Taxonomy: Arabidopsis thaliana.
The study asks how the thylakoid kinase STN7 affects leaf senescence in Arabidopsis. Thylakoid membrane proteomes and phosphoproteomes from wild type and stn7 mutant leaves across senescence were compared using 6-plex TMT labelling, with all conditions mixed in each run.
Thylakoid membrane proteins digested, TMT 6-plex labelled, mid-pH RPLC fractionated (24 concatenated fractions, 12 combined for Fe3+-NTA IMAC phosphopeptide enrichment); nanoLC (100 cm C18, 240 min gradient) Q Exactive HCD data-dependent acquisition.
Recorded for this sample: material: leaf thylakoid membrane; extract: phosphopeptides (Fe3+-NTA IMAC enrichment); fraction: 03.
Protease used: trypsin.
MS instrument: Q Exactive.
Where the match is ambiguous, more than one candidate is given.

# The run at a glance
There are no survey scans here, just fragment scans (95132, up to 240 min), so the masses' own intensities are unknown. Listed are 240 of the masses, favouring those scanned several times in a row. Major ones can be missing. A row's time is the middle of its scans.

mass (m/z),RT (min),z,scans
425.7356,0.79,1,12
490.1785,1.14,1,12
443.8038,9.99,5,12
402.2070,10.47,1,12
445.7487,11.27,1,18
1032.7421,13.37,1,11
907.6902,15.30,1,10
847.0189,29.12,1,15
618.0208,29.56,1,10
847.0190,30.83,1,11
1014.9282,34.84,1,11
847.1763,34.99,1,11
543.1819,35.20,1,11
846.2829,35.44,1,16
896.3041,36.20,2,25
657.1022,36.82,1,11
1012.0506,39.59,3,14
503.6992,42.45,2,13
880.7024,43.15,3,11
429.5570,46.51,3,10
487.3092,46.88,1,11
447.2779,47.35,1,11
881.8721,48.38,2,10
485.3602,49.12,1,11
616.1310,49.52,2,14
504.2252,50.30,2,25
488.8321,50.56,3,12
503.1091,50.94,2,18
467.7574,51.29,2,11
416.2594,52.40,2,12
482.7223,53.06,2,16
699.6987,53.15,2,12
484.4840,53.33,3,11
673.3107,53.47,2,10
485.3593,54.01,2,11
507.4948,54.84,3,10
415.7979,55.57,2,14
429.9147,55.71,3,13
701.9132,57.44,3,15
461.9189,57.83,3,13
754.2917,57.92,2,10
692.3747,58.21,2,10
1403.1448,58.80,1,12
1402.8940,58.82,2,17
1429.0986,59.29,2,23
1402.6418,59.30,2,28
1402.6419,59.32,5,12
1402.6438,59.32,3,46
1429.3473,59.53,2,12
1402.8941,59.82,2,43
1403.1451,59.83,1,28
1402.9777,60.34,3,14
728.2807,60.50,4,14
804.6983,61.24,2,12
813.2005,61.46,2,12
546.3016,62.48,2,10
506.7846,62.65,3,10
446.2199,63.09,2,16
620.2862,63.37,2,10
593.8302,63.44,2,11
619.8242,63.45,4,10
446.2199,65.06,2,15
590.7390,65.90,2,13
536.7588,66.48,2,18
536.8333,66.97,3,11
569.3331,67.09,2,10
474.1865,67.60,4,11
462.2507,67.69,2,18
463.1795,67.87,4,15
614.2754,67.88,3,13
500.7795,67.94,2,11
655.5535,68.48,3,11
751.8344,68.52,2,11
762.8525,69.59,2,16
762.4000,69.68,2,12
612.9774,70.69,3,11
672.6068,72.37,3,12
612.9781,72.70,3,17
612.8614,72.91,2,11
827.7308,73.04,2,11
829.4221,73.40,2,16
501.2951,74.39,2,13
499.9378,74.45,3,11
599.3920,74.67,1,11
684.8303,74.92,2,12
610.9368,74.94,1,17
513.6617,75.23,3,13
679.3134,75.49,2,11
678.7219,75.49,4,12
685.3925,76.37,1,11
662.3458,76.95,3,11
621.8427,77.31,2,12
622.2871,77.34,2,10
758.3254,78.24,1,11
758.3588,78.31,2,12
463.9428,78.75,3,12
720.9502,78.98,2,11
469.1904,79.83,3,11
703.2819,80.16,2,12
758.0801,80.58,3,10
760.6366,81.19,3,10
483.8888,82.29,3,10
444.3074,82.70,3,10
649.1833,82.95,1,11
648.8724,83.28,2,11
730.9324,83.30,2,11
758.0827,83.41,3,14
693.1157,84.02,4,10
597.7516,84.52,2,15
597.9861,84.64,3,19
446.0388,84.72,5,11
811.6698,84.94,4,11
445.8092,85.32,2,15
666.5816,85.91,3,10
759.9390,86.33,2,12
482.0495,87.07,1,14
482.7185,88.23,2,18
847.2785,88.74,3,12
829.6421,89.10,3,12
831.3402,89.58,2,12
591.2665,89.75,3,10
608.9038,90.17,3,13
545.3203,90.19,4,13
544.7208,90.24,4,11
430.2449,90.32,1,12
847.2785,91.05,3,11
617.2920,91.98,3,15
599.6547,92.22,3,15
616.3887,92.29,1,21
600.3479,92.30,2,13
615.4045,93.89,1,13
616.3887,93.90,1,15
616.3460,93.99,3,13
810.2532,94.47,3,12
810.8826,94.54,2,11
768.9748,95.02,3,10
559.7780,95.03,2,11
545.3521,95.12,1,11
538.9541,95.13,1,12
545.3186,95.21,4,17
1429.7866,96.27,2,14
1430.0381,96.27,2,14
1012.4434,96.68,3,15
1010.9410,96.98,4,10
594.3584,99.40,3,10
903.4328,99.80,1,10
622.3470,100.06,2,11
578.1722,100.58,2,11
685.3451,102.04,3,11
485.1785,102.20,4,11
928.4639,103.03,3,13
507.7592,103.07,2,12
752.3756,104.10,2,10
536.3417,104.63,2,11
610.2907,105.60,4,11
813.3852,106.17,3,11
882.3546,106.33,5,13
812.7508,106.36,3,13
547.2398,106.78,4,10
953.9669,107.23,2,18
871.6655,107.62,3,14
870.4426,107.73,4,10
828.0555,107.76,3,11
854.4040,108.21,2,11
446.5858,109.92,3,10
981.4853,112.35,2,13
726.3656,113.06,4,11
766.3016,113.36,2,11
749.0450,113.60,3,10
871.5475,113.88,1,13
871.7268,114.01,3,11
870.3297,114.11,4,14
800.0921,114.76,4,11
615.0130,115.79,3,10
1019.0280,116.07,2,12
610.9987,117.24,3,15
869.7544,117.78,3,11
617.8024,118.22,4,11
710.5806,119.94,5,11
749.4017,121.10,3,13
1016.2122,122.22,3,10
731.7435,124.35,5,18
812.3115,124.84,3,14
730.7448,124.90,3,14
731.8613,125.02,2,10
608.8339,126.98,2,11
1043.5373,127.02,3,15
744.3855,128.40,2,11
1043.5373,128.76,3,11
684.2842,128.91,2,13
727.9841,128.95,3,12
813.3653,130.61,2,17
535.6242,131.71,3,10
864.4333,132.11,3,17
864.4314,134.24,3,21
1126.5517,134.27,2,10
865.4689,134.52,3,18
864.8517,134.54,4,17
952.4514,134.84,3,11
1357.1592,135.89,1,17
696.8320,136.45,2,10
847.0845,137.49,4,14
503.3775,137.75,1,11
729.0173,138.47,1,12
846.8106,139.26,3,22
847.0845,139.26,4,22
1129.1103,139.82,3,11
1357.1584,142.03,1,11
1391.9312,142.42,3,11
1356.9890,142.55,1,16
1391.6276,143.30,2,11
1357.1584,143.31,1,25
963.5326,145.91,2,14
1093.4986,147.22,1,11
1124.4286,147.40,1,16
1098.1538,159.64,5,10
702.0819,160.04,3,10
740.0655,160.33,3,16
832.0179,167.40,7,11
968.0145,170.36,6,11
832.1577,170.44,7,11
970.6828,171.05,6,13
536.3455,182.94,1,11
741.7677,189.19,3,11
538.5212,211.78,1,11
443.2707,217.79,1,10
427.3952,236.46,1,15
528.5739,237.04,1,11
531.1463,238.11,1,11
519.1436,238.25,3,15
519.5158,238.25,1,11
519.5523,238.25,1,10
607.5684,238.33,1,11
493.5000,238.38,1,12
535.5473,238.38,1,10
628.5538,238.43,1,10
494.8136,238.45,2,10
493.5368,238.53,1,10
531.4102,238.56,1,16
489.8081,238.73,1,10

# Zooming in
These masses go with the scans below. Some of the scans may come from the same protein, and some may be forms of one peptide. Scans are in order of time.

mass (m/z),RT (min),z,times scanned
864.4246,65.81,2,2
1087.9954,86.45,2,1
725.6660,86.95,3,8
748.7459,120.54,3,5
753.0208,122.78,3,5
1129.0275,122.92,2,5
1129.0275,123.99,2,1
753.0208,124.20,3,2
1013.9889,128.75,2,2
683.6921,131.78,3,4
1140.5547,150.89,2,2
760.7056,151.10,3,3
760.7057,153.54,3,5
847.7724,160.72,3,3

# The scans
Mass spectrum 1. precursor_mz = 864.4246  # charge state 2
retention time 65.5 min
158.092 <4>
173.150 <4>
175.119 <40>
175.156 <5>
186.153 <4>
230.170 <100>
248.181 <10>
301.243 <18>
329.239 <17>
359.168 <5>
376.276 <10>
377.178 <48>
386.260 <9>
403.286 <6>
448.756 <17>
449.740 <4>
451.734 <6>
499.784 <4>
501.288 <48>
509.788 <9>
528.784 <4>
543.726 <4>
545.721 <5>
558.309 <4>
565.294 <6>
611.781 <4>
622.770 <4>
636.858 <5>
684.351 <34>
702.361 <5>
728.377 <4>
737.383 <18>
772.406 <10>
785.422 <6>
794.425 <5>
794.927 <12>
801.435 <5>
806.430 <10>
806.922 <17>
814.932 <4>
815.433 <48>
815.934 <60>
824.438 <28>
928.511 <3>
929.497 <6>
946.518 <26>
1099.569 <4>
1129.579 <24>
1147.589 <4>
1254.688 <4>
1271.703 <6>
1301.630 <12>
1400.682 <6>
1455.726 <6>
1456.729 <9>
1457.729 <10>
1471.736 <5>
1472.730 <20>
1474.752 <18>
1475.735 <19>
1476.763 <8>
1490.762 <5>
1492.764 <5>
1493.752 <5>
Candidate peptides:
1) [+229.1629]-VGDGGS[+79.9663]PK[+229.1629]DSDR | fairly confident
2) [+229.1629]-VGDGGSPK[+229.1629]DS[+79.9663]DR | doubtful
Matched peaks, assuming the first:
- tag ion, 230.170
- prec-H3PO4 2+ 13C, 815.934
- b3, 501.288
- prec-H3PO4 2+, 815.433
- y3, 377.178
- y1, 175.119
- b6-H3PO4, 684.351
- y6, 946.518
- y9-H3PO4, 1129.579
- a1, 301.243
- b1, 329.239
- y11-H3PO4, 1301.630
- int. PK[+229.1629]DSD, 772.406
- b2, 386.260
- y9-H3PO4 2+, 565.294
- y6-NH3, 929.497
- y3-H2O, 359.168
- b11-H3PO4 2+, 728.377
- b4, 558.309
- y1-NH3, 158.092
- y6-H2O, 928.511

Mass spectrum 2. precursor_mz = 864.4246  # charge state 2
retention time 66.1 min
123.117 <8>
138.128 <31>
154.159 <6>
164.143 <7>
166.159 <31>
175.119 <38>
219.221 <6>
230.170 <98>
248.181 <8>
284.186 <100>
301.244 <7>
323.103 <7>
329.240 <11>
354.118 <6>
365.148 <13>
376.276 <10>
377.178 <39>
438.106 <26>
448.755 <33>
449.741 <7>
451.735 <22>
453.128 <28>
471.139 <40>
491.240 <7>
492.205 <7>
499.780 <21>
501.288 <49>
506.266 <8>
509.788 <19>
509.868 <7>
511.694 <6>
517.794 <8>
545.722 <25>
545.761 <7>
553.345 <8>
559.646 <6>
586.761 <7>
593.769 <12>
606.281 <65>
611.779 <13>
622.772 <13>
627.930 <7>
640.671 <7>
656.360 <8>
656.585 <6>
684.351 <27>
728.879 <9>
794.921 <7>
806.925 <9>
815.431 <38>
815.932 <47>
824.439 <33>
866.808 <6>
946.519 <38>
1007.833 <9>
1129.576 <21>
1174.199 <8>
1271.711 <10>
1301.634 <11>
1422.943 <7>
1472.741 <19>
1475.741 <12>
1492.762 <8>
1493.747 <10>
The same precursor as scan 1. Shared peaks include scan 1's b1, b3, y1, y3 and y6.
Candidate peptides:
1) [+229.1629]-VGDGGS[+79.9663]PK[+229.1629]DSDR | confident
Matched peaks:
- tag ion, 230.170
- b3, 501.288
- prec-H3PO4 2+ 13C, 815.932
- y3, 377.178
- y6, 946.519
- prec-H3PO4 2+, 815.431
- y1, 175.119
- b6-H3PO4, 684.351
- y9-H3PO4, 1129.576
- y11-H3PO4, 1301.634
- b1, 329.240
- y4, 492.205
- a1, 301.244

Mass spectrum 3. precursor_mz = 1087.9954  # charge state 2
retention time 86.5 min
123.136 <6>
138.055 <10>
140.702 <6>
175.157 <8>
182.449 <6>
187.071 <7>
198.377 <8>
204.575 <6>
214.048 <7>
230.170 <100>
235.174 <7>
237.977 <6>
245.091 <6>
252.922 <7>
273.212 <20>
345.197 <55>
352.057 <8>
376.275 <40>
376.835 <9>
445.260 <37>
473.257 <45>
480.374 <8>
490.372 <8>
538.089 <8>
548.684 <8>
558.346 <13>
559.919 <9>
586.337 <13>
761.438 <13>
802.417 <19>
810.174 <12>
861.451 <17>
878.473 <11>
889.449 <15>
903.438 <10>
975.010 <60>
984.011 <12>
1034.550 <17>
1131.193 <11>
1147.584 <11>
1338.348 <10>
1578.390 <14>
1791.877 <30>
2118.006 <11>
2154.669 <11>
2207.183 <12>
Candidate peptides:
1) [+229.1629]-DQLSESM[+15.9949]SFSS[+79.9663]QM[+15.9949]K[+229.1629] | tentative
2) [+229.1629]-DQLSESM[+15.9949]S[+79.9663]FSSQM[+15.9949]K[+229.1629] | doubtful
3) [+229.1629]-DQLSESM[+15.9949]SFS[+79.9663]SQM[+15.9949]K[+229.1629] | doubtful
Matched peaks, assuming the first:
- tag ion, 230.170
- b1, 345.197
- b2, 473.257
- y1, 376.275
- a2, 445.260
- b5, 802.417
- a6, 861.451
- b6, 889.449
- a3, 558.346
- b3, 586.337

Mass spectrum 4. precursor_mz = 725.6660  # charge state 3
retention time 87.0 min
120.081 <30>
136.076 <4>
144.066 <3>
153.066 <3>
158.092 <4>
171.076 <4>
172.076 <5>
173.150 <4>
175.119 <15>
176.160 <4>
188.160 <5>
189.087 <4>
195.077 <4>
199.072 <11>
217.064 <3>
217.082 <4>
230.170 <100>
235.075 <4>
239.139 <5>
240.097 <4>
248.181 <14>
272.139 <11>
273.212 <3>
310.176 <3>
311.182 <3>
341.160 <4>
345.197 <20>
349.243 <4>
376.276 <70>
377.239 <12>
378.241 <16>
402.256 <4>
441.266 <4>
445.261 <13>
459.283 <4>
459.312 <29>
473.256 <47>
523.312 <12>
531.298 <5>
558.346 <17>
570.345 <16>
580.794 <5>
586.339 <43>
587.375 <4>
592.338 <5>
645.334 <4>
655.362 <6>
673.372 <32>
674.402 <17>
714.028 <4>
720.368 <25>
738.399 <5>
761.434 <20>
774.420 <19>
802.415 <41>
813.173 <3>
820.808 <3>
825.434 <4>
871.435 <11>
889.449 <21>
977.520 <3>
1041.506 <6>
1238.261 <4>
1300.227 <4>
Candidate peptides:
1) [+229.1629]-DQLSESM[+15.9949]S[+79.9663]FSSQM[+15.9949]K[+229.1629] | fairly confident
2) [+229.1629]-DQLSESM[+15.9949]SFS[+79.9663]SQM[+15.9949]K[+229.1629] | doubtful
Matched peaks, assuming the first:
- tag ion, 230.170
- y1, 376.276
- b2, 473.256
- b3, 586.339
- b5, 802.415
- b4, 673.372
- immonium F, 120.081
- y2-CH4SO, 459.312
- b6, 889.449
- b1, 345.197
- y5-CH4SO, 761.434
- a5, 774.420
- y4-CH4SO, 674.402
- a3, 558.346
- a2, 445.261
- y2, 523.312
- b6-H2O, 871.435
- int. SE-H2O, 199.072
- b4-H2O, 655.362
- y4, 738.399
- int. SE-CO, 189.087
- y3-CH4SO, 587.375
- y5, 825.434
- int. SE, 217.082
- int. SM[+15.9949], 235.075
- int. SM[+15.9949]-H2O, 217.064

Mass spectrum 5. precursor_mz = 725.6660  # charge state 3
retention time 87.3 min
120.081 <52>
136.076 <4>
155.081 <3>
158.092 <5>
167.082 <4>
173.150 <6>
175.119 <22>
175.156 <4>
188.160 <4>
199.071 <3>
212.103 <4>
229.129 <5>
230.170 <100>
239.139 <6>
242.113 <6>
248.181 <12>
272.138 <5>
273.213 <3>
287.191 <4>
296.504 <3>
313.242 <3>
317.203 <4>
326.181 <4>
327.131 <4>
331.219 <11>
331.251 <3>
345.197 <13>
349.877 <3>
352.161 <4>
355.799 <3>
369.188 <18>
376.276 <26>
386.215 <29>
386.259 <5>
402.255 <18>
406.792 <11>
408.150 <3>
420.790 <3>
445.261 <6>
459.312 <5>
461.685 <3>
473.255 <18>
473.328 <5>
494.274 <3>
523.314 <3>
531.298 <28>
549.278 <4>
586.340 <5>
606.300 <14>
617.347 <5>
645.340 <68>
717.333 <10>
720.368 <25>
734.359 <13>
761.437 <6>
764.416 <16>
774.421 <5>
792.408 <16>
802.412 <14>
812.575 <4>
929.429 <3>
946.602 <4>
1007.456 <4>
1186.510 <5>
Candidate peptides:
1) [+229.1629]-DQLSESM[+15.9949]SFSS[+79.9663]QM[+15.9949]K[+229.1629] | doubtful
2) [+229.1629]-DQLSESM[+15.9949]SFS[+79.9663]SQM[+15.9949]K[+229.1629] | doubtful
3) [+229.1629]-DQLSESM[+15.9949]S[+79.9663]FSSQM[+15.9949]K[+229.1629] | doubtful
4) [+229.1629]-DQLSES[+79.9663]M[+15.9949]SFSSQM[+15.9949]K[+229.1629] | doubtful
Matched peaks, assuming the first:
- tag ion, 230.170
- immonium F, 120.081
- y1, 376.276
- b2, 473.255
- b5, 802.412
- b1, 345.197
- a2, 445.261
- b3, 586.340
- a5, 774.421
- y2-CH4SO, 459.312
- a1, 317.203
- y2, 523.314

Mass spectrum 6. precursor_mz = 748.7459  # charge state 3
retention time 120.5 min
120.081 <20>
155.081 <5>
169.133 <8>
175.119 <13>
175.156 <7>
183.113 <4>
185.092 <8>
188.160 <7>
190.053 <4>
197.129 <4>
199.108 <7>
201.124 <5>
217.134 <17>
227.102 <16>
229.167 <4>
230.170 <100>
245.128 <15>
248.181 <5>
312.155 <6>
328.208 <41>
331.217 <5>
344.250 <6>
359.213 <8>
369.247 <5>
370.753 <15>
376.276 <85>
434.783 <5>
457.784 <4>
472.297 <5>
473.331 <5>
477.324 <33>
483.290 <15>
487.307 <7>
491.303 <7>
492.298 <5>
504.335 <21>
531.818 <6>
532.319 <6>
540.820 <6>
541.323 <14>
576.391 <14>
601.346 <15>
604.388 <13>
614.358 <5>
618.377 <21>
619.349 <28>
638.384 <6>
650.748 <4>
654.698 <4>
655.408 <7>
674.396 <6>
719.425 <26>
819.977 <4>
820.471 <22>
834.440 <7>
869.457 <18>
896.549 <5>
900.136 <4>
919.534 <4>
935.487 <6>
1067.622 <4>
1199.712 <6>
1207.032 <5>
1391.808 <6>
Candidate peptides:
1) [+229.1629]-RLSS[+79.9663]LQSPFVTTNQK[+229.1629] | tentative
2) [+229.1629]-RLSSLQS[+79.9663]PFVTTNQK[+229.1629] | doubtful
3) [+229.1629]-RLS[+79.9663]SLQSPFVTTNQK[+229.1629] | doubtful
Matched peaks, assuming the first:
- tag ion, 230.170
- y1, 376.276
- b4-H3PO4 2+, 328.208
- y4, 719.425
- y5, 820.471
- y3, 618.377
- y2, 504.335
- immonium F, 120.081
- y3-NH3, 601.346
- y2-NH3, 487.307
- b4-H3PO4, 655.408
- b8-H3PO4 2+, 540.820
- b6-H3PO4, 896.549
- b9-H3PO4 2+, 614.358
- b7-H3PO4 2+, 492.298
- y6, 919.534

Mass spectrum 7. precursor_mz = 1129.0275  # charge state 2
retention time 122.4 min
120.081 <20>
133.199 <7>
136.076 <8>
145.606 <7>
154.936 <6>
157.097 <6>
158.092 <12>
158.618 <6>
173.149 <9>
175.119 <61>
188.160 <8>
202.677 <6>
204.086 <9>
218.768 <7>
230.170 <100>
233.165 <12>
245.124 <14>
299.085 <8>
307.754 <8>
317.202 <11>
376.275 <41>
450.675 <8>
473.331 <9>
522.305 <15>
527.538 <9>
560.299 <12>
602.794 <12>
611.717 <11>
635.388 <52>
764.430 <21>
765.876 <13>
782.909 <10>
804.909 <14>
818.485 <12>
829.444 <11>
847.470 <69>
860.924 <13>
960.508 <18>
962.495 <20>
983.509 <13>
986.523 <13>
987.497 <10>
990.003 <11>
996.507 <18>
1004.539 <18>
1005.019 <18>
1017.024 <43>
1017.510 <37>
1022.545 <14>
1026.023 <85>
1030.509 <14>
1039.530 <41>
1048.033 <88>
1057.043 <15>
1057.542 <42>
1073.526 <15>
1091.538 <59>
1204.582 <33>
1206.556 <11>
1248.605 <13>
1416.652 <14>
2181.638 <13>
Candidate peptides:
1) [+229.1629]-STS[+79.9663]RVFDEDM[+15.9949]EIFISR | tentative
2) [+229.1629]-ST[+79.9663]SRVFDEDM[+15.9949]EIFISR | tentative
Matched peaks, assuming the first:
- tag ion, 230.170
- y7-CH4SO, 847.470
- y1, 175.119
- y9-CH4SO, 1091.538
- y5, 635.388
- y6, 764.430
- y8-CH4SO, 962.495
- immonium F, 120.081
- b7-H3PO4, 1004.539
- y4, 522.305
- y2-NH3, 245.124
- b9-H3PO4, 1248.605
- y1-NH3, 158.092
- y10-CH4SO, 1206.556
- b1, 317.202

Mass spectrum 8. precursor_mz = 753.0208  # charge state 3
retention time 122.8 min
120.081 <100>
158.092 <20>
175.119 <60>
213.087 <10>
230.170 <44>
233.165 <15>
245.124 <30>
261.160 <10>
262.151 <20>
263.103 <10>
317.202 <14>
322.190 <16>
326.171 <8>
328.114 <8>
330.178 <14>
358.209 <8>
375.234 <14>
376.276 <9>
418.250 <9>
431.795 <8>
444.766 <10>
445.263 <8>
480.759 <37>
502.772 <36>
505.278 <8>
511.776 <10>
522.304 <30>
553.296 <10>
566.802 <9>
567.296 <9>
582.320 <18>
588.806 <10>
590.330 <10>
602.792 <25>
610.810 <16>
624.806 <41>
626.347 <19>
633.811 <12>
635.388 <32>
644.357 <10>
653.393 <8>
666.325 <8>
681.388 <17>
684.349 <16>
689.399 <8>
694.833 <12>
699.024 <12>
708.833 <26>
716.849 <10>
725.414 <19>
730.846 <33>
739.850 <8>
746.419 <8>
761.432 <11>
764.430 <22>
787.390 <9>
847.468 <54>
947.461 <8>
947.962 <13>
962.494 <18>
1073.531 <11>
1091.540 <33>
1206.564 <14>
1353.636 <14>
Candidate peptides:
1) [+229.1629]-STS[+79.9663]RVFDEDM[+15.9949]EIFISR | fairly confident
Matched peaks:
- immonium F, 120.081
- y1, 175.119
- y7-CH4SO, 847.468
- tag ion, 230.170
- b9-H3PO4 2+, 624.806
- b7-H3PO4 2+, 502.772
- y9-CH4SO, 1091.540
- y5, 635.388
- y4, 522.304
- y2-NH3, 245.124
- y6, 764.430
- y2, 262.151
- y1-NH3, 158.092
- y8-CH4SO, 962.494
- b4-H3PO4 2+, 322.190
- int. IF-CO, 233.165
- y10-CH4SO, 1206.564
- y3, 375.234
- y11-CH4SO, 1353.636
- b1, 317.202
- int. IF, 261.160
- int. FD, 263.103
- b8-H3PO4 2+, 567.296
- b2, 418.250
- y4-NH3, 505.278
- y3-NH3, 358.209
- y6-H2O, 746.419
- b6-H3PO4 2+, 445.263

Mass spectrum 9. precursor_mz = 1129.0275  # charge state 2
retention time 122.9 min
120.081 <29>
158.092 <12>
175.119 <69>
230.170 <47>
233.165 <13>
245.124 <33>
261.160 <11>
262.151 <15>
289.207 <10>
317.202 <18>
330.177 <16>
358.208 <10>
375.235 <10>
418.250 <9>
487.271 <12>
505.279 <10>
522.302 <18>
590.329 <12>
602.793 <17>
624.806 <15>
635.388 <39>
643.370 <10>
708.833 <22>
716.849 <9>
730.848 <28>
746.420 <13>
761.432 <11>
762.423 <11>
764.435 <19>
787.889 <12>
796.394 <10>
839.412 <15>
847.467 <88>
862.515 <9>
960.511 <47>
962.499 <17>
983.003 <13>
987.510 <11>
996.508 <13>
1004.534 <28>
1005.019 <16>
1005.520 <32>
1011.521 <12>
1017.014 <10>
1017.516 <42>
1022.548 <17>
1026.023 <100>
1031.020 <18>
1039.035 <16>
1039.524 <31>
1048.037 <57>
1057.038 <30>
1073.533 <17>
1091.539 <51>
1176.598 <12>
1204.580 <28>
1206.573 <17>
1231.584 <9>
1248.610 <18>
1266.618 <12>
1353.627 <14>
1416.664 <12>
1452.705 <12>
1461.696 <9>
Same neutral mass as scan 8, at another charge and at about the same time. Shared peaks include that scan's b1, b2, y1, y2, y3, y4, y5 and y6.
Candidate peptides:
1) [+229.1629]-STS[+79.9663]RVFDEDM[+15.9949]EIFISR | fairly confident
Matched peaks:
- y7-CH4SO, 847.467
- y1, 175.119
- y9-CH4SO, 1091.539
- tag ion, 230.170
- y5, 635.388
- y2-NH3, 245.124
- immonium F, 120.081
- b7-H3PO4, 1004.534
- y6, 764.435
- b1, 317.202
- y4, 522.302
- b9-H3PO4, 1248.610
- y8-CH4SO, 962.499
- y2, 262.151
- b9-H3PO4 2+, 624.806
- y11-CH4SO, 1353.627
- y6-H2O, 746.420
- b3-H3PO4, 487.271
- y1-NH3, 158.092
- y12-CH4SO, 1452.705
- b4-H3PO4, 643.370
- a1, 289.207
- y3-NH3, 358.208
- y4-NH3, 505.279
- y3, 375.235
- b2, 418.250

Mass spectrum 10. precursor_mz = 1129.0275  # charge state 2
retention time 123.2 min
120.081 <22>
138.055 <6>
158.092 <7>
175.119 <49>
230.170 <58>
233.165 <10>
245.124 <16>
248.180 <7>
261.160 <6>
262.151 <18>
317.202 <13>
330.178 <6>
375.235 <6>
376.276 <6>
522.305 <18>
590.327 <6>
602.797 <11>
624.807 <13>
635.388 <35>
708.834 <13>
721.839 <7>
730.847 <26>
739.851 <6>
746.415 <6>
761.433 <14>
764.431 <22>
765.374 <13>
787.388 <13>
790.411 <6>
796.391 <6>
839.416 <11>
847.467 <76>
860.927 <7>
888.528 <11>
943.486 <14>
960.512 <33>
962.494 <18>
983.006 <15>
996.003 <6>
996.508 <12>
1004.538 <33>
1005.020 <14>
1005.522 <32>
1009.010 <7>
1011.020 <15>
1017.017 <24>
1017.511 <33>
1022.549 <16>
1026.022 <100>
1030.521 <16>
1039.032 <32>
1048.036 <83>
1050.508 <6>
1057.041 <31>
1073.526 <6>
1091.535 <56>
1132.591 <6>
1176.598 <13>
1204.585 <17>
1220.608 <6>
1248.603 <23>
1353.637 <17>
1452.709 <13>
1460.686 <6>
Same precursor as scan 9 and at about the same time. Shared peaks include scan 9's b1, y1, y2, y3, y4, y5 and y6.
Candidate peptides:
1) [+229.1629]-STS[+79.9663]RVFDEDM[+15.9949]EIFISR | tentative
2) [+229.1629]-ST[+79.9663]SRVFDEDM[+15.9949]EIFISR | tentative
Matched peaks, assuming the first:
- y7-CH4SO, 847.467
- tag ion, 230.170
- y9-CH4SO, 1091.535
- y1, 175.119
- y5, 635.388
- b7-H3PO4, 1004.538
- b9-H3PO4, 1248.603
- y6, 764.431
- immonium F, 120.081
- y4, 522.305
- y8-CH4SO, 962.494
- y2, 262.151
- y11-CH4SO, 1353.637
- y2-NH3, 245.124
- b9-H3PO4 2+, 624.807
- b1, 317.202
- y12-CH4SO, 1452.709
- y1-NH3, 158.092
- y6-H2O, 746.415
- y3, 375.235

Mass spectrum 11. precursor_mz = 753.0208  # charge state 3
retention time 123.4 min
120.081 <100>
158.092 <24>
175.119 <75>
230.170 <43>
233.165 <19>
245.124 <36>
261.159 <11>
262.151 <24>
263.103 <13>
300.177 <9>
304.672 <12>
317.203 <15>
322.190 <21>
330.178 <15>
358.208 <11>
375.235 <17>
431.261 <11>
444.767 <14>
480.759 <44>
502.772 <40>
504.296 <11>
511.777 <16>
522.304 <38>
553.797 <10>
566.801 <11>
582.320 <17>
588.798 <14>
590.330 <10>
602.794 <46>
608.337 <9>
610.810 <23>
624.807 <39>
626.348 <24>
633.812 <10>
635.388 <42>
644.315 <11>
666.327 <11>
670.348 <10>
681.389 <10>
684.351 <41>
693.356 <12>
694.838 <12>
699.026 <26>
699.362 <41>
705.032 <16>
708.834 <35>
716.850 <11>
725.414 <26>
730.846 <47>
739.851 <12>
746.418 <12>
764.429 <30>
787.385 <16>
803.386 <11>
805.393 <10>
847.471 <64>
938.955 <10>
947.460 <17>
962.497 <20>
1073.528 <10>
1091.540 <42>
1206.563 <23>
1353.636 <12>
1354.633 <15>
The same precursor as scan 8. The peaks in common include that scan's b1, y1, y2, y3, y4, y5 and y6.
Candidate peptides:
1) [+229.1629]-STS[+79.9663]RVFDEDM[+15.9949]EIFISR | tentative
2) [+229.1629]-ST[+79.9663]SRVFDEDM[+15.9949]EIFISR | tentative
Matched peaks, assuming the first:
- immonium F, 120.081
- y1, 175.119
- y7-CH4SO, 847.471
- tag ion, 230.170
- y9-CH4SO, 1091.540
- y5, 635.388
- b7-H3PO4 2+, 502.772
- b9-H3PO4 2+, 624.807
- y4, 522.304
- y2-NH3, 245.124
- y6, 764.429
- y1-NH3, 158.092
- y2, 262.151
- y10-CH4SO, 1206.563
- b4-H3PO4 2+, 322.190
- y8-CH4SO, 962.497
- y3, 375.235
- b1, 317.203
- y11-CH4SO 13C, 1354.633
- y11-CH4SO, 1353.636
- y6-H2O, 746.418
- y4-H2O, 504.296
- y3-NH3, 358.208

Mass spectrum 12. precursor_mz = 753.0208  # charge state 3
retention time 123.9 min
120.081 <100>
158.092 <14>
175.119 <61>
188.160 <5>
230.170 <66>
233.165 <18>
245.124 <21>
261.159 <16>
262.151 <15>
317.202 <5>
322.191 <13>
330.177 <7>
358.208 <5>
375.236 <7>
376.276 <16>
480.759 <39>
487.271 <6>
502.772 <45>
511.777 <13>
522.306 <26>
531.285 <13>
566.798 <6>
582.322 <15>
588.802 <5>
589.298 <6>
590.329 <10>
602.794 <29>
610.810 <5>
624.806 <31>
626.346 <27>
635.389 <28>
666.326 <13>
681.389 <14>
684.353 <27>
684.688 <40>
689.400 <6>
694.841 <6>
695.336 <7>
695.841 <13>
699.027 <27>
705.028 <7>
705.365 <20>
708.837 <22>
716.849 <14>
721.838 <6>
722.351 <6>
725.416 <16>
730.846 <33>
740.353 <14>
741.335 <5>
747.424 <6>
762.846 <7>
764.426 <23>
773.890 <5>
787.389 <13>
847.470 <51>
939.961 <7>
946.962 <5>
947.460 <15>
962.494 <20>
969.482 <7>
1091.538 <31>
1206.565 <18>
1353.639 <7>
Same precursor as scan 8. Recurring here: that scan's b1, y1, y2, y3, y4, y5 and y6.
Candidate peptides:
1) [+229.1629]-STS[+79.9663]RVFDEDM[+15.9949]EIFISR | tentative
2) [+229.1629]-ST[+79.9663]SRVFDEDM[+15.9949]EIFISR | tentative
Matched peaks, assuming the first:
- immonium F, 120.081
- tag ion, 230.170
- y1, 175.119
- y7-CH4SO, 847.470
- b7-H3PO4 2+, 502.772
- y9-CH4SO, 1091.538
- b9-H3PO4 2+, 624.806
- y5, 635.389
- y4, 522.306
- y6, 764.426
- y2-NH3, 245.124
- y8-CH4SO, 962.494
- y10-CH4SO, 1206.565
- y2, 262.151
- y1-NH3, 158.092
- b4-H3PO4 2+, 322.191
- y3, 375.236
- y11-CH4SO, 1353.639
- b11-H3PO4 2+, 762.846
- b6-H2O, 969.482
- b3-H3PO4, 487.271
- b1, 317.202
- y3-NH3, 358.208

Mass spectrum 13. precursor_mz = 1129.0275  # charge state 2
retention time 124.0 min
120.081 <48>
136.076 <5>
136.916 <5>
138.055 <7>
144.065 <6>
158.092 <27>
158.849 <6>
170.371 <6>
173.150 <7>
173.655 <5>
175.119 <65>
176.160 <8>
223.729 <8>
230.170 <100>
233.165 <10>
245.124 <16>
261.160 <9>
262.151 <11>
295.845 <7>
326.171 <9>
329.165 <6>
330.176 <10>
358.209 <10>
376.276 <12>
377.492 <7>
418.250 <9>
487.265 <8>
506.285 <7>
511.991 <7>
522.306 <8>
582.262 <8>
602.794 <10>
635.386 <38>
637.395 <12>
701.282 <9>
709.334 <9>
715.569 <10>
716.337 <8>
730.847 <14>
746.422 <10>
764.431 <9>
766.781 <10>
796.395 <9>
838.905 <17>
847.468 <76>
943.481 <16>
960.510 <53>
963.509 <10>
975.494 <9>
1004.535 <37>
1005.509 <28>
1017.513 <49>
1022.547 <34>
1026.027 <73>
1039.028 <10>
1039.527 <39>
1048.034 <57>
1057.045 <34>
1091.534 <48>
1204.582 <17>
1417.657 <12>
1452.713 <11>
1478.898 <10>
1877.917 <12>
The same precursor as scan 9. The peaks in common include scan 9's b2, y1, y2, y4, y5 and y6.
Candidate peptides:
1) [+229.1629]-STS[+79.9663]RVFDEDM[+15.9949]EIFISR | fairly confident
2) [+229.1629]-ST[+79.9663]SRVFDEDM[+15.9949]EIFISR | doubtful
3) [+229.1629]-S[+79.9663]TSRVFDEDM[+15.9949]EIFISR | doubtful
Matched peaks, assuming the first:
- tag ion, 230.170
- y7-CH4SO, 847.468
- y1, 175.119
- immonium F, 120.081
- y9-CH4SO, 1091.534
- y5, 635.386
- b7-H3PO4, 1004.535
- y1-NH3, 158.092
- y2-NH3, 245.124
- y2, 262.151
- y6-H2O, 746.422
- y3-NH3, 358.209
- y6, 764.431
- b2, 418.250
- y4, 522.306

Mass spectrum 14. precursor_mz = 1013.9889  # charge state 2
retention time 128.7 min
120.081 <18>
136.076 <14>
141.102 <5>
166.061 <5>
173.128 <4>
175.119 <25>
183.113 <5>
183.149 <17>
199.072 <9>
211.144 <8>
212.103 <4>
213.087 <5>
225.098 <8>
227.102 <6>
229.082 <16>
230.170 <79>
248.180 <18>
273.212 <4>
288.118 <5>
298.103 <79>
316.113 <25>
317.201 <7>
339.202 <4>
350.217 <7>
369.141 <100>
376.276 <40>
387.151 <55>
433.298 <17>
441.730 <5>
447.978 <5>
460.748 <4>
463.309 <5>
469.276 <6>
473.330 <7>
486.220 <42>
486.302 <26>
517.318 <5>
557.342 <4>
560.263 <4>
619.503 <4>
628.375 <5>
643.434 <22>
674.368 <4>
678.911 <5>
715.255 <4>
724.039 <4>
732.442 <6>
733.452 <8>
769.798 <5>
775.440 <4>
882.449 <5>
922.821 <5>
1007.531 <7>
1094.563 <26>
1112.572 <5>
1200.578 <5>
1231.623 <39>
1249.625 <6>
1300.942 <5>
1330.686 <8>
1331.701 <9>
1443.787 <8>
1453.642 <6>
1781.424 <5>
Candidate peptides:
1) [+42.0106]-GESAVLVHSYS[+79.9663]FAAPITR | tentative
2) [+42.0106]-GESAVLVHS[+79.9663]YSFAAPITR | tentative
Matched peaks, assuming the first:
- b4-H2O, 369.141
- b3-H2O, 298.103
- b4, 387.151
- b5, 486.220
- y11-H3PO4, 1231.623
- y4, 486.302
- y10-H3PO4, 1094.563
- b3, 316.113
- y1, 175.119
- immonium F, 120.081
- int. PI-CO, 183.149
- b2, 229.082
- immonium Y, 136.076
- y12-H3PO4, 1330.686
- int. HS, 225.098
- int. PI, 211.144
- y9-H3PO4, 1007.531
- int. LVH, 350.217
- y4-NH3, 469.276
- y6, 628.375
- a3, 288.118
- y7, 775.440
- y5, 557.342

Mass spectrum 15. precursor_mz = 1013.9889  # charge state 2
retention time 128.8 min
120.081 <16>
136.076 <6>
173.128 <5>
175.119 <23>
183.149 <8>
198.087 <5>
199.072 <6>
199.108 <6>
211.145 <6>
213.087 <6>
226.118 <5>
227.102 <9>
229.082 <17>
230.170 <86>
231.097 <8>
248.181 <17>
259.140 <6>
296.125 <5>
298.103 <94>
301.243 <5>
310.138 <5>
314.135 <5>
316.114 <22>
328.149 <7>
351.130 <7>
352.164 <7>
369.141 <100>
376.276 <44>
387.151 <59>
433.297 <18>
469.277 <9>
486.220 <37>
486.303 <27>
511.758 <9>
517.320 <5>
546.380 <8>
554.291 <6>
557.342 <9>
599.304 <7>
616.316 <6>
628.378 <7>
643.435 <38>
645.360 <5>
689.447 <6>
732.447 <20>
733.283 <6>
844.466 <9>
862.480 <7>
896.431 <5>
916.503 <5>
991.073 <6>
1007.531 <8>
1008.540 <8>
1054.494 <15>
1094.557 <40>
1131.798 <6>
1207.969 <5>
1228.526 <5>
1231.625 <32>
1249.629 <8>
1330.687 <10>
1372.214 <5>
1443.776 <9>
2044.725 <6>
Candidate peptides:
1) [+42.0106]-GESAVLVHS[+79.9663]YSFAAPITR | leaning
2) [+42.0106]-GESAVLVHSYS[+79.9663]FAAPITR | doubtful
Matched peaks, assuming the first:
- b4-H2O, 369.141
- b3-H2O, 298.103
- b4, 387.151
- y10-H3PO4, 1094.557
- b5, 486.220
- y11-H3PO4, 1231.625
- y4, 486.303
- y1, 175.119
- b3, 316.114
- b2, 229.082
- immonium F, 120.081
- y12-H3PO4, 1330.687
- y13-H3PO4, 1443.776
- y8-H2O, 844.466
- y4-NH3, 469.277
- y5, 557.342
- y9-H2O 13C, 1008.540
- int. PI-CO, 183.149
- y9-H2O, 1007.531
- b6, 599.304
- y8, 862.480
- y6, 628.378
- y2-NH3, 259.140
- int. PI, 211.145
- immonium Y, 136.076
- y11-H3PO4 2+, 616.316

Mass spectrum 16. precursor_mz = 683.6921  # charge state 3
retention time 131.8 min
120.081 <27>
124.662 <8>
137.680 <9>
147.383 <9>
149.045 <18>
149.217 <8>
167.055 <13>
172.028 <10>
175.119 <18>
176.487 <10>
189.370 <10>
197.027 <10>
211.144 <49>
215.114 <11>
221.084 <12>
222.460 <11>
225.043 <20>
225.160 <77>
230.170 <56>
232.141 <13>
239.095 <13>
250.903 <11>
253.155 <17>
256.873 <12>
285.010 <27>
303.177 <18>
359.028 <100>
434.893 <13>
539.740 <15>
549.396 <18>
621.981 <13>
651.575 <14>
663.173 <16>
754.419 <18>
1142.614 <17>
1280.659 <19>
Candidate peptides: no peptide assigned

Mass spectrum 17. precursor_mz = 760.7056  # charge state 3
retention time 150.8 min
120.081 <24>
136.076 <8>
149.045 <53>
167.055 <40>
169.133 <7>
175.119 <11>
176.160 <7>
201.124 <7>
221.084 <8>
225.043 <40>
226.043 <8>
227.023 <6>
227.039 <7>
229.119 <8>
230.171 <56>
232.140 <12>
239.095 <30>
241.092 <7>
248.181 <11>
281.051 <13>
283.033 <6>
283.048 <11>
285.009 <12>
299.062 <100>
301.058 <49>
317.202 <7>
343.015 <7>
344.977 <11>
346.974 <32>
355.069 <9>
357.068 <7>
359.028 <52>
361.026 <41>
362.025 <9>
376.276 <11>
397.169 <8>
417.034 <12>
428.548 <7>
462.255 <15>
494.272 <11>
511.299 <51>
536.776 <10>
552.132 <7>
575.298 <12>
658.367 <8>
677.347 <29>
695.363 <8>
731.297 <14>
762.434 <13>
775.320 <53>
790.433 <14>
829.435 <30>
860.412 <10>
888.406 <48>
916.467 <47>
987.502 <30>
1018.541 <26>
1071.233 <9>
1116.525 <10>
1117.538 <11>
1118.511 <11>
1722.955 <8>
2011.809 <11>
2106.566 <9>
Candidate peptides:
1) [+229.1629]-SYT[+79.9663]NLLDLASGNFPVM[+15.9949]GR | leaning
2) [+229.1629]-S[+79.9663]YTNLLDLASGNFPVM[+15.9949]GR | doubtful
Matched peaks, assuming the first:
- tag ion, 230.171
- b4, 775.320
- y5-CH4SO, 511.299
- b5, 888.406
- y9-CH4SO, 916.467
- y8-CH4SO, 829.435
- y10-CH4SO, 987.502
- b4-H3PO4, 677.347
- b7-H3PO4, 1018.541
- immonium F, 120.081
- b2-H2O, 462.255
- b5-H3PO4, 790.433
- y5, 575.298
- y2, 232.140
- b7 13C, 1117.538
- y1, 175.119
- b7, 1116.525
- a5, 860.412
- y6-CH4SO, 658.367
- immonium Y, 136.076
- b1, 317.202

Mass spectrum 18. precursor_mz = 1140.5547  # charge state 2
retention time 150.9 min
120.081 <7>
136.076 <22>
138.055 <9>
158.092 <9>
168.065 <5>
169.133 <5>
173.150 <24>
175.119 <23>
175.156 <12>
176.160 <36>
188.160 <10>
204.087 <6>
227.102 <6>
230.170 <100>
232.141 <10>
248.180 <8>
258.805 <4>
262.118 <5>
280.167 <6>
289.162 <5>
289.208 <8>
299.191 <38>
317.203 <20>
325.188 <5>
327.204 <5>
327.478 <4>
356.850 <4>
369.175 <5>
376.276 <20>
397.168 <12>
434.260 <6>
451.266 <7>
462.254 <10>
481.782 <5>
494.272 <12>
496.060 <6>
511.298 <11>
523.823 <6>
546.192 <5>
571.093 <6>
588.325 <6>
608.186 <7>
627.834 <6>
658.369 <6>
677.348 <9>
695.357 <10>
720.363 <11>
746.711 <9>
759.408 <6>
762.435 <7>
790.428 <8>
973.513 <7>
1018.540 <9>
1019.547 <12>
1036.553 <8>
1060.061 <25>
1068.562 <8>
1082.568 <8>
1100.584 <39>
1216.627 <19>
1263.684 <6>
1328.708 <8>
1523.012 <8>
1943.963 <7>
Candidate peptides:
1) [+229.1629]-S[+79.9663]YTNLLDLASGNFPVM[+15.9949]GR | leaning
Matched peaks:
- tag ion, 230.170
- y11-CH4SO, 1100.584
- y1, 175.119
- immonium Y, 136.076
- b1, 397.168
- y5-CH4SO, 511.298
- y2, 232.141
- b2-H3PO4, 462.254
- b7-H3PO4, 1018.540
- y1-NH3, 158.092
- b4-H3PO4, 677.348
- b5-H3PO4, 790.428
- immonium F, 120.081
- y6-CH4SO, 658.369
- a1, 369.175

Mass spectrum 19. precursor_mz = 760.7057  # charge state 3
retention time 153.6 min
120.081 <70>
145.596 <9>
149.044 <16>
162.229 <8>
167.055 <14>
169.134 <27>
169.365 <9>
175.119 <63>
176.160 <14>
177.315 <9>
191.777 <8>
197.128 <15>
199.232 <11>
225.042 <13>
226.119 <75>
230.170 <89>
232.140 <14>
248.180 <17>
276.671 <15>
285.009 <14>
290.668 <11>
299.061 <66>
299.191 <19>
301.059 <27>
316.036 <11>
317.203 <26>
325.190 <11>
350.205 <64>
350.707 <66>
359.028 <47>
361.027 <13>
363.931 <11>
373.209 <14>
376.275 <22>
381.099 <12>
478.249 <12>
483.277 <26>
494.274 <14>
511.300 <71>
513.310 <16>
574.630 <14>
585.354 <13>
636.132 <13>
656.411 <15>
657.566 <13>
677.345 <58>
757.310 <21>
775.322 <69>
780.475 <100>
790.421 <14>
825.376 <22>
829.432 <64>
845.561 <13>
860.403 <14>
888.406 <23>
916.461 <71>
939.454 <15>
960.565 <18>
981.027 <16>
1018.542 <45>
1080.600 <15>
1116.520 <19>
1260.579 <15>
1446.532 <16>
Candidate peptides:
1) [+229.1629]-SYT[+79.9663]NLLDLASGNFPVM[+15.9949]GR | leaning
2) [+229.1629]-S[+79.9663]YTNLLDLASGNFPVM[+15.9949]GR | doubtful
Matched peaks, assuming the first:
- tag ion, 230.170
- y5-CH4SO, 511.300
- y9-CH4SO, 916.461
- immonium F, 120.081
- b4, 775.322
- y8-CH4SO, 829.432
- y1, 175.119
- b4-H3PO4, 677.345
- b7-H3PO4, 1018.542
- b1, 317.203
- b5, 888.406
- b4-H2O, 757.310
- b7, 1116.520
- y2, 232.140
- y4, 478.249

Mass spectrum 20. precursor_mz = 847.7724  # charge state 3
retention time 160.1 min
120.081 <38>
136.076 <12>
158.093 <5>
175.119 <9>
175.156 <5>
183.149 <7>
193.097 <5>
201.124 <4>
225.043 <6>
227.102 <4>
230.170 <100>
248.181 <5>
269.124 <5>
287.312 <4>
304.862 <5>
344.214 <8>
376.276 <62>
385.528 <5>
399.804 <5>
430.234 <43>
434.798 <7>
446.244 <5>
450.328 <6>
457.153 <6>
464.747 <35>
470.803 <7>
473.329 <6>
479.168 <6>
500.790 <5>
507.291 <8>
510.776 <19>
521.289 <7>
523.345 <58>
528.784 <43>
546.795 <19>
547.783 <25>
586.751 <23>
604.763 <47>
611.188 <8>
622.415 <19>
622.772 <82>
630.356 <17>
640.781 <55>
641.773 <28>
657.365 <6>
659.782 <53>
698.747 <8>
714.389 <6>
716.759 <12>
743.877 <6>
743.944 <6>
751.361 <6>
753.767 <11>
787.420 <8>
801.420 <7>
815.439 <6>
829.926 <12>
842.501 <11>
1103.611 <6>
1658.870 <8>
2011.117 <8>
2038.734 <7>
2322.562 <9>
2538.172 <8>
Candidate peptides:
1) [+229.1629]-NFRPDS[+79.9663]LLGEGGFGYVFK[+229.1629] | confident
Matched peaks:
- tag ion, 230.170
- y1, 376.276
- y2, 523.345
- b5 2+, 430.234
- immonium F, 120.081
- b6-H3PO4 2+, 464.747
- y3, 622.415
- b3-NH3, 630.356
- immonium Y, 136.076
- b14-H3PO4 2+, 829.926
- y5, 842.501
- b1, 344.214
- b13-H3PO4 2+, 801.420
- b7-H3PO4 2+, 521.289
- y8, 1103.611

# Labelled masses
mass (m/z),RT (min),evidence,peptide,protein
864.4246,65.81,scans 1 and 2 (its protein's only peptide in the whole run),[+229.1629]-VGDGGS[+79.9663]PK[+229.1629]DSDR,Uncharacterized protein (A0A5S9XIU0) (rests on one peptide)
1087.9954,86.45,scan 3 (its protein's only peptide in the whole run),[+229.1629]-DQLSESM[+15.9949]SFSS[+79.9663]QM[+15.9949]K[+229.1629] (site uncertain),"1,4-alpha-glucan branching enzyme (A0A7G2F5C1) (rests on one peptide)"
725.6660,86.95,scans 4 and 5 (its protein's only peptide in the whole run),[+229.1629]-DQLSESM[+15.9949]S[+79.9663]FSSQM[+15.9949]K[+229.1629] (site uncertain),"1,4-alpha-glucan branching enzyme (A0A7G2F5C1) (rests on one peptide)"
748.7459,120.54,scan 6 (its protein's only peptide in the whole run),[+229.1629]-RLSS[+79.9663]LQSPFVTTNQK[+229.1629] (site uncertain),Transmembrane protein (A0A178VR18) (rests on one peptide)
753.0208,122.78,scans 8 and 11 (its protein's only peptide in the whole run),[+229.1629]-STS[+79.9663]RVFDEDM[+15.9949]EIFISR,PHOX4 (rests on one peptide)
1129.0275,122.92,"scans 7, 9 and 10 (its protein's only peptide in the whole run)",[+229.1629]-STS[+79.9663]RVFDEDM[+15.9949]EIFISR,PHOX4 (rests on one peptide)
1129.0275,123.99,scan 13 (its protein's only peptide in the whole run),[+229.1629]-STS[+79.9663]RVFDEDM[+15.9949]EIFISR (site uncertain),PHOX4 (rests on one peptide)
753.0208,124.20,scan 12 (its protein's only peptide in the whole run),[+229.1629]-STS[+79.9663]RVFDEDM[+15.9949]EIFISR (site uncertain),PHOX4 (rests on one peptide)
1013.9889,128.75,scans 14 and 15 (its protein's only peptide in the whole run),[+42.0106]-GESAVLVHS[+79.9663]YSFAAPITR (site uncertain),Transcriptional regulator ATRX-like protein (F4IWH1) (rests on one peptide)
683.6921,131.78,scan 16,unknown,-
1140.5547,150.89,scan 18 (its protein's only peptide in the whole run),[+229.1629]-S[+79.9663]YTNLLDLASGNFPVM[+15.9949]GR (uncertain),"TPS7, if the peptide is right (rests on one peptide)"
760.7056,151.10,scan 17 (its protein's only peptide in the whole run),[+229.1629]-SYT[+79.9663]NLLDLASGNFPVM[+15.9949]GR (site uncertain),TPS7 (rests on one peptide)
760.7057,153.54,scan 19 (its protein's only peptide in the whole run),[+229.1629]-SYT[+79.9663]NLLDLASGNFPVM[+15.9949]GR (site uncertain),TPS7 (rests on one peptide)
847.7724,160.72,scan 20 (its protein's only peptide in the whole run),[+229.1629]-NFRPDS[+79.9663]LLGEGGFGYVFK[+229.1629],PBL3 (rests on one peptide)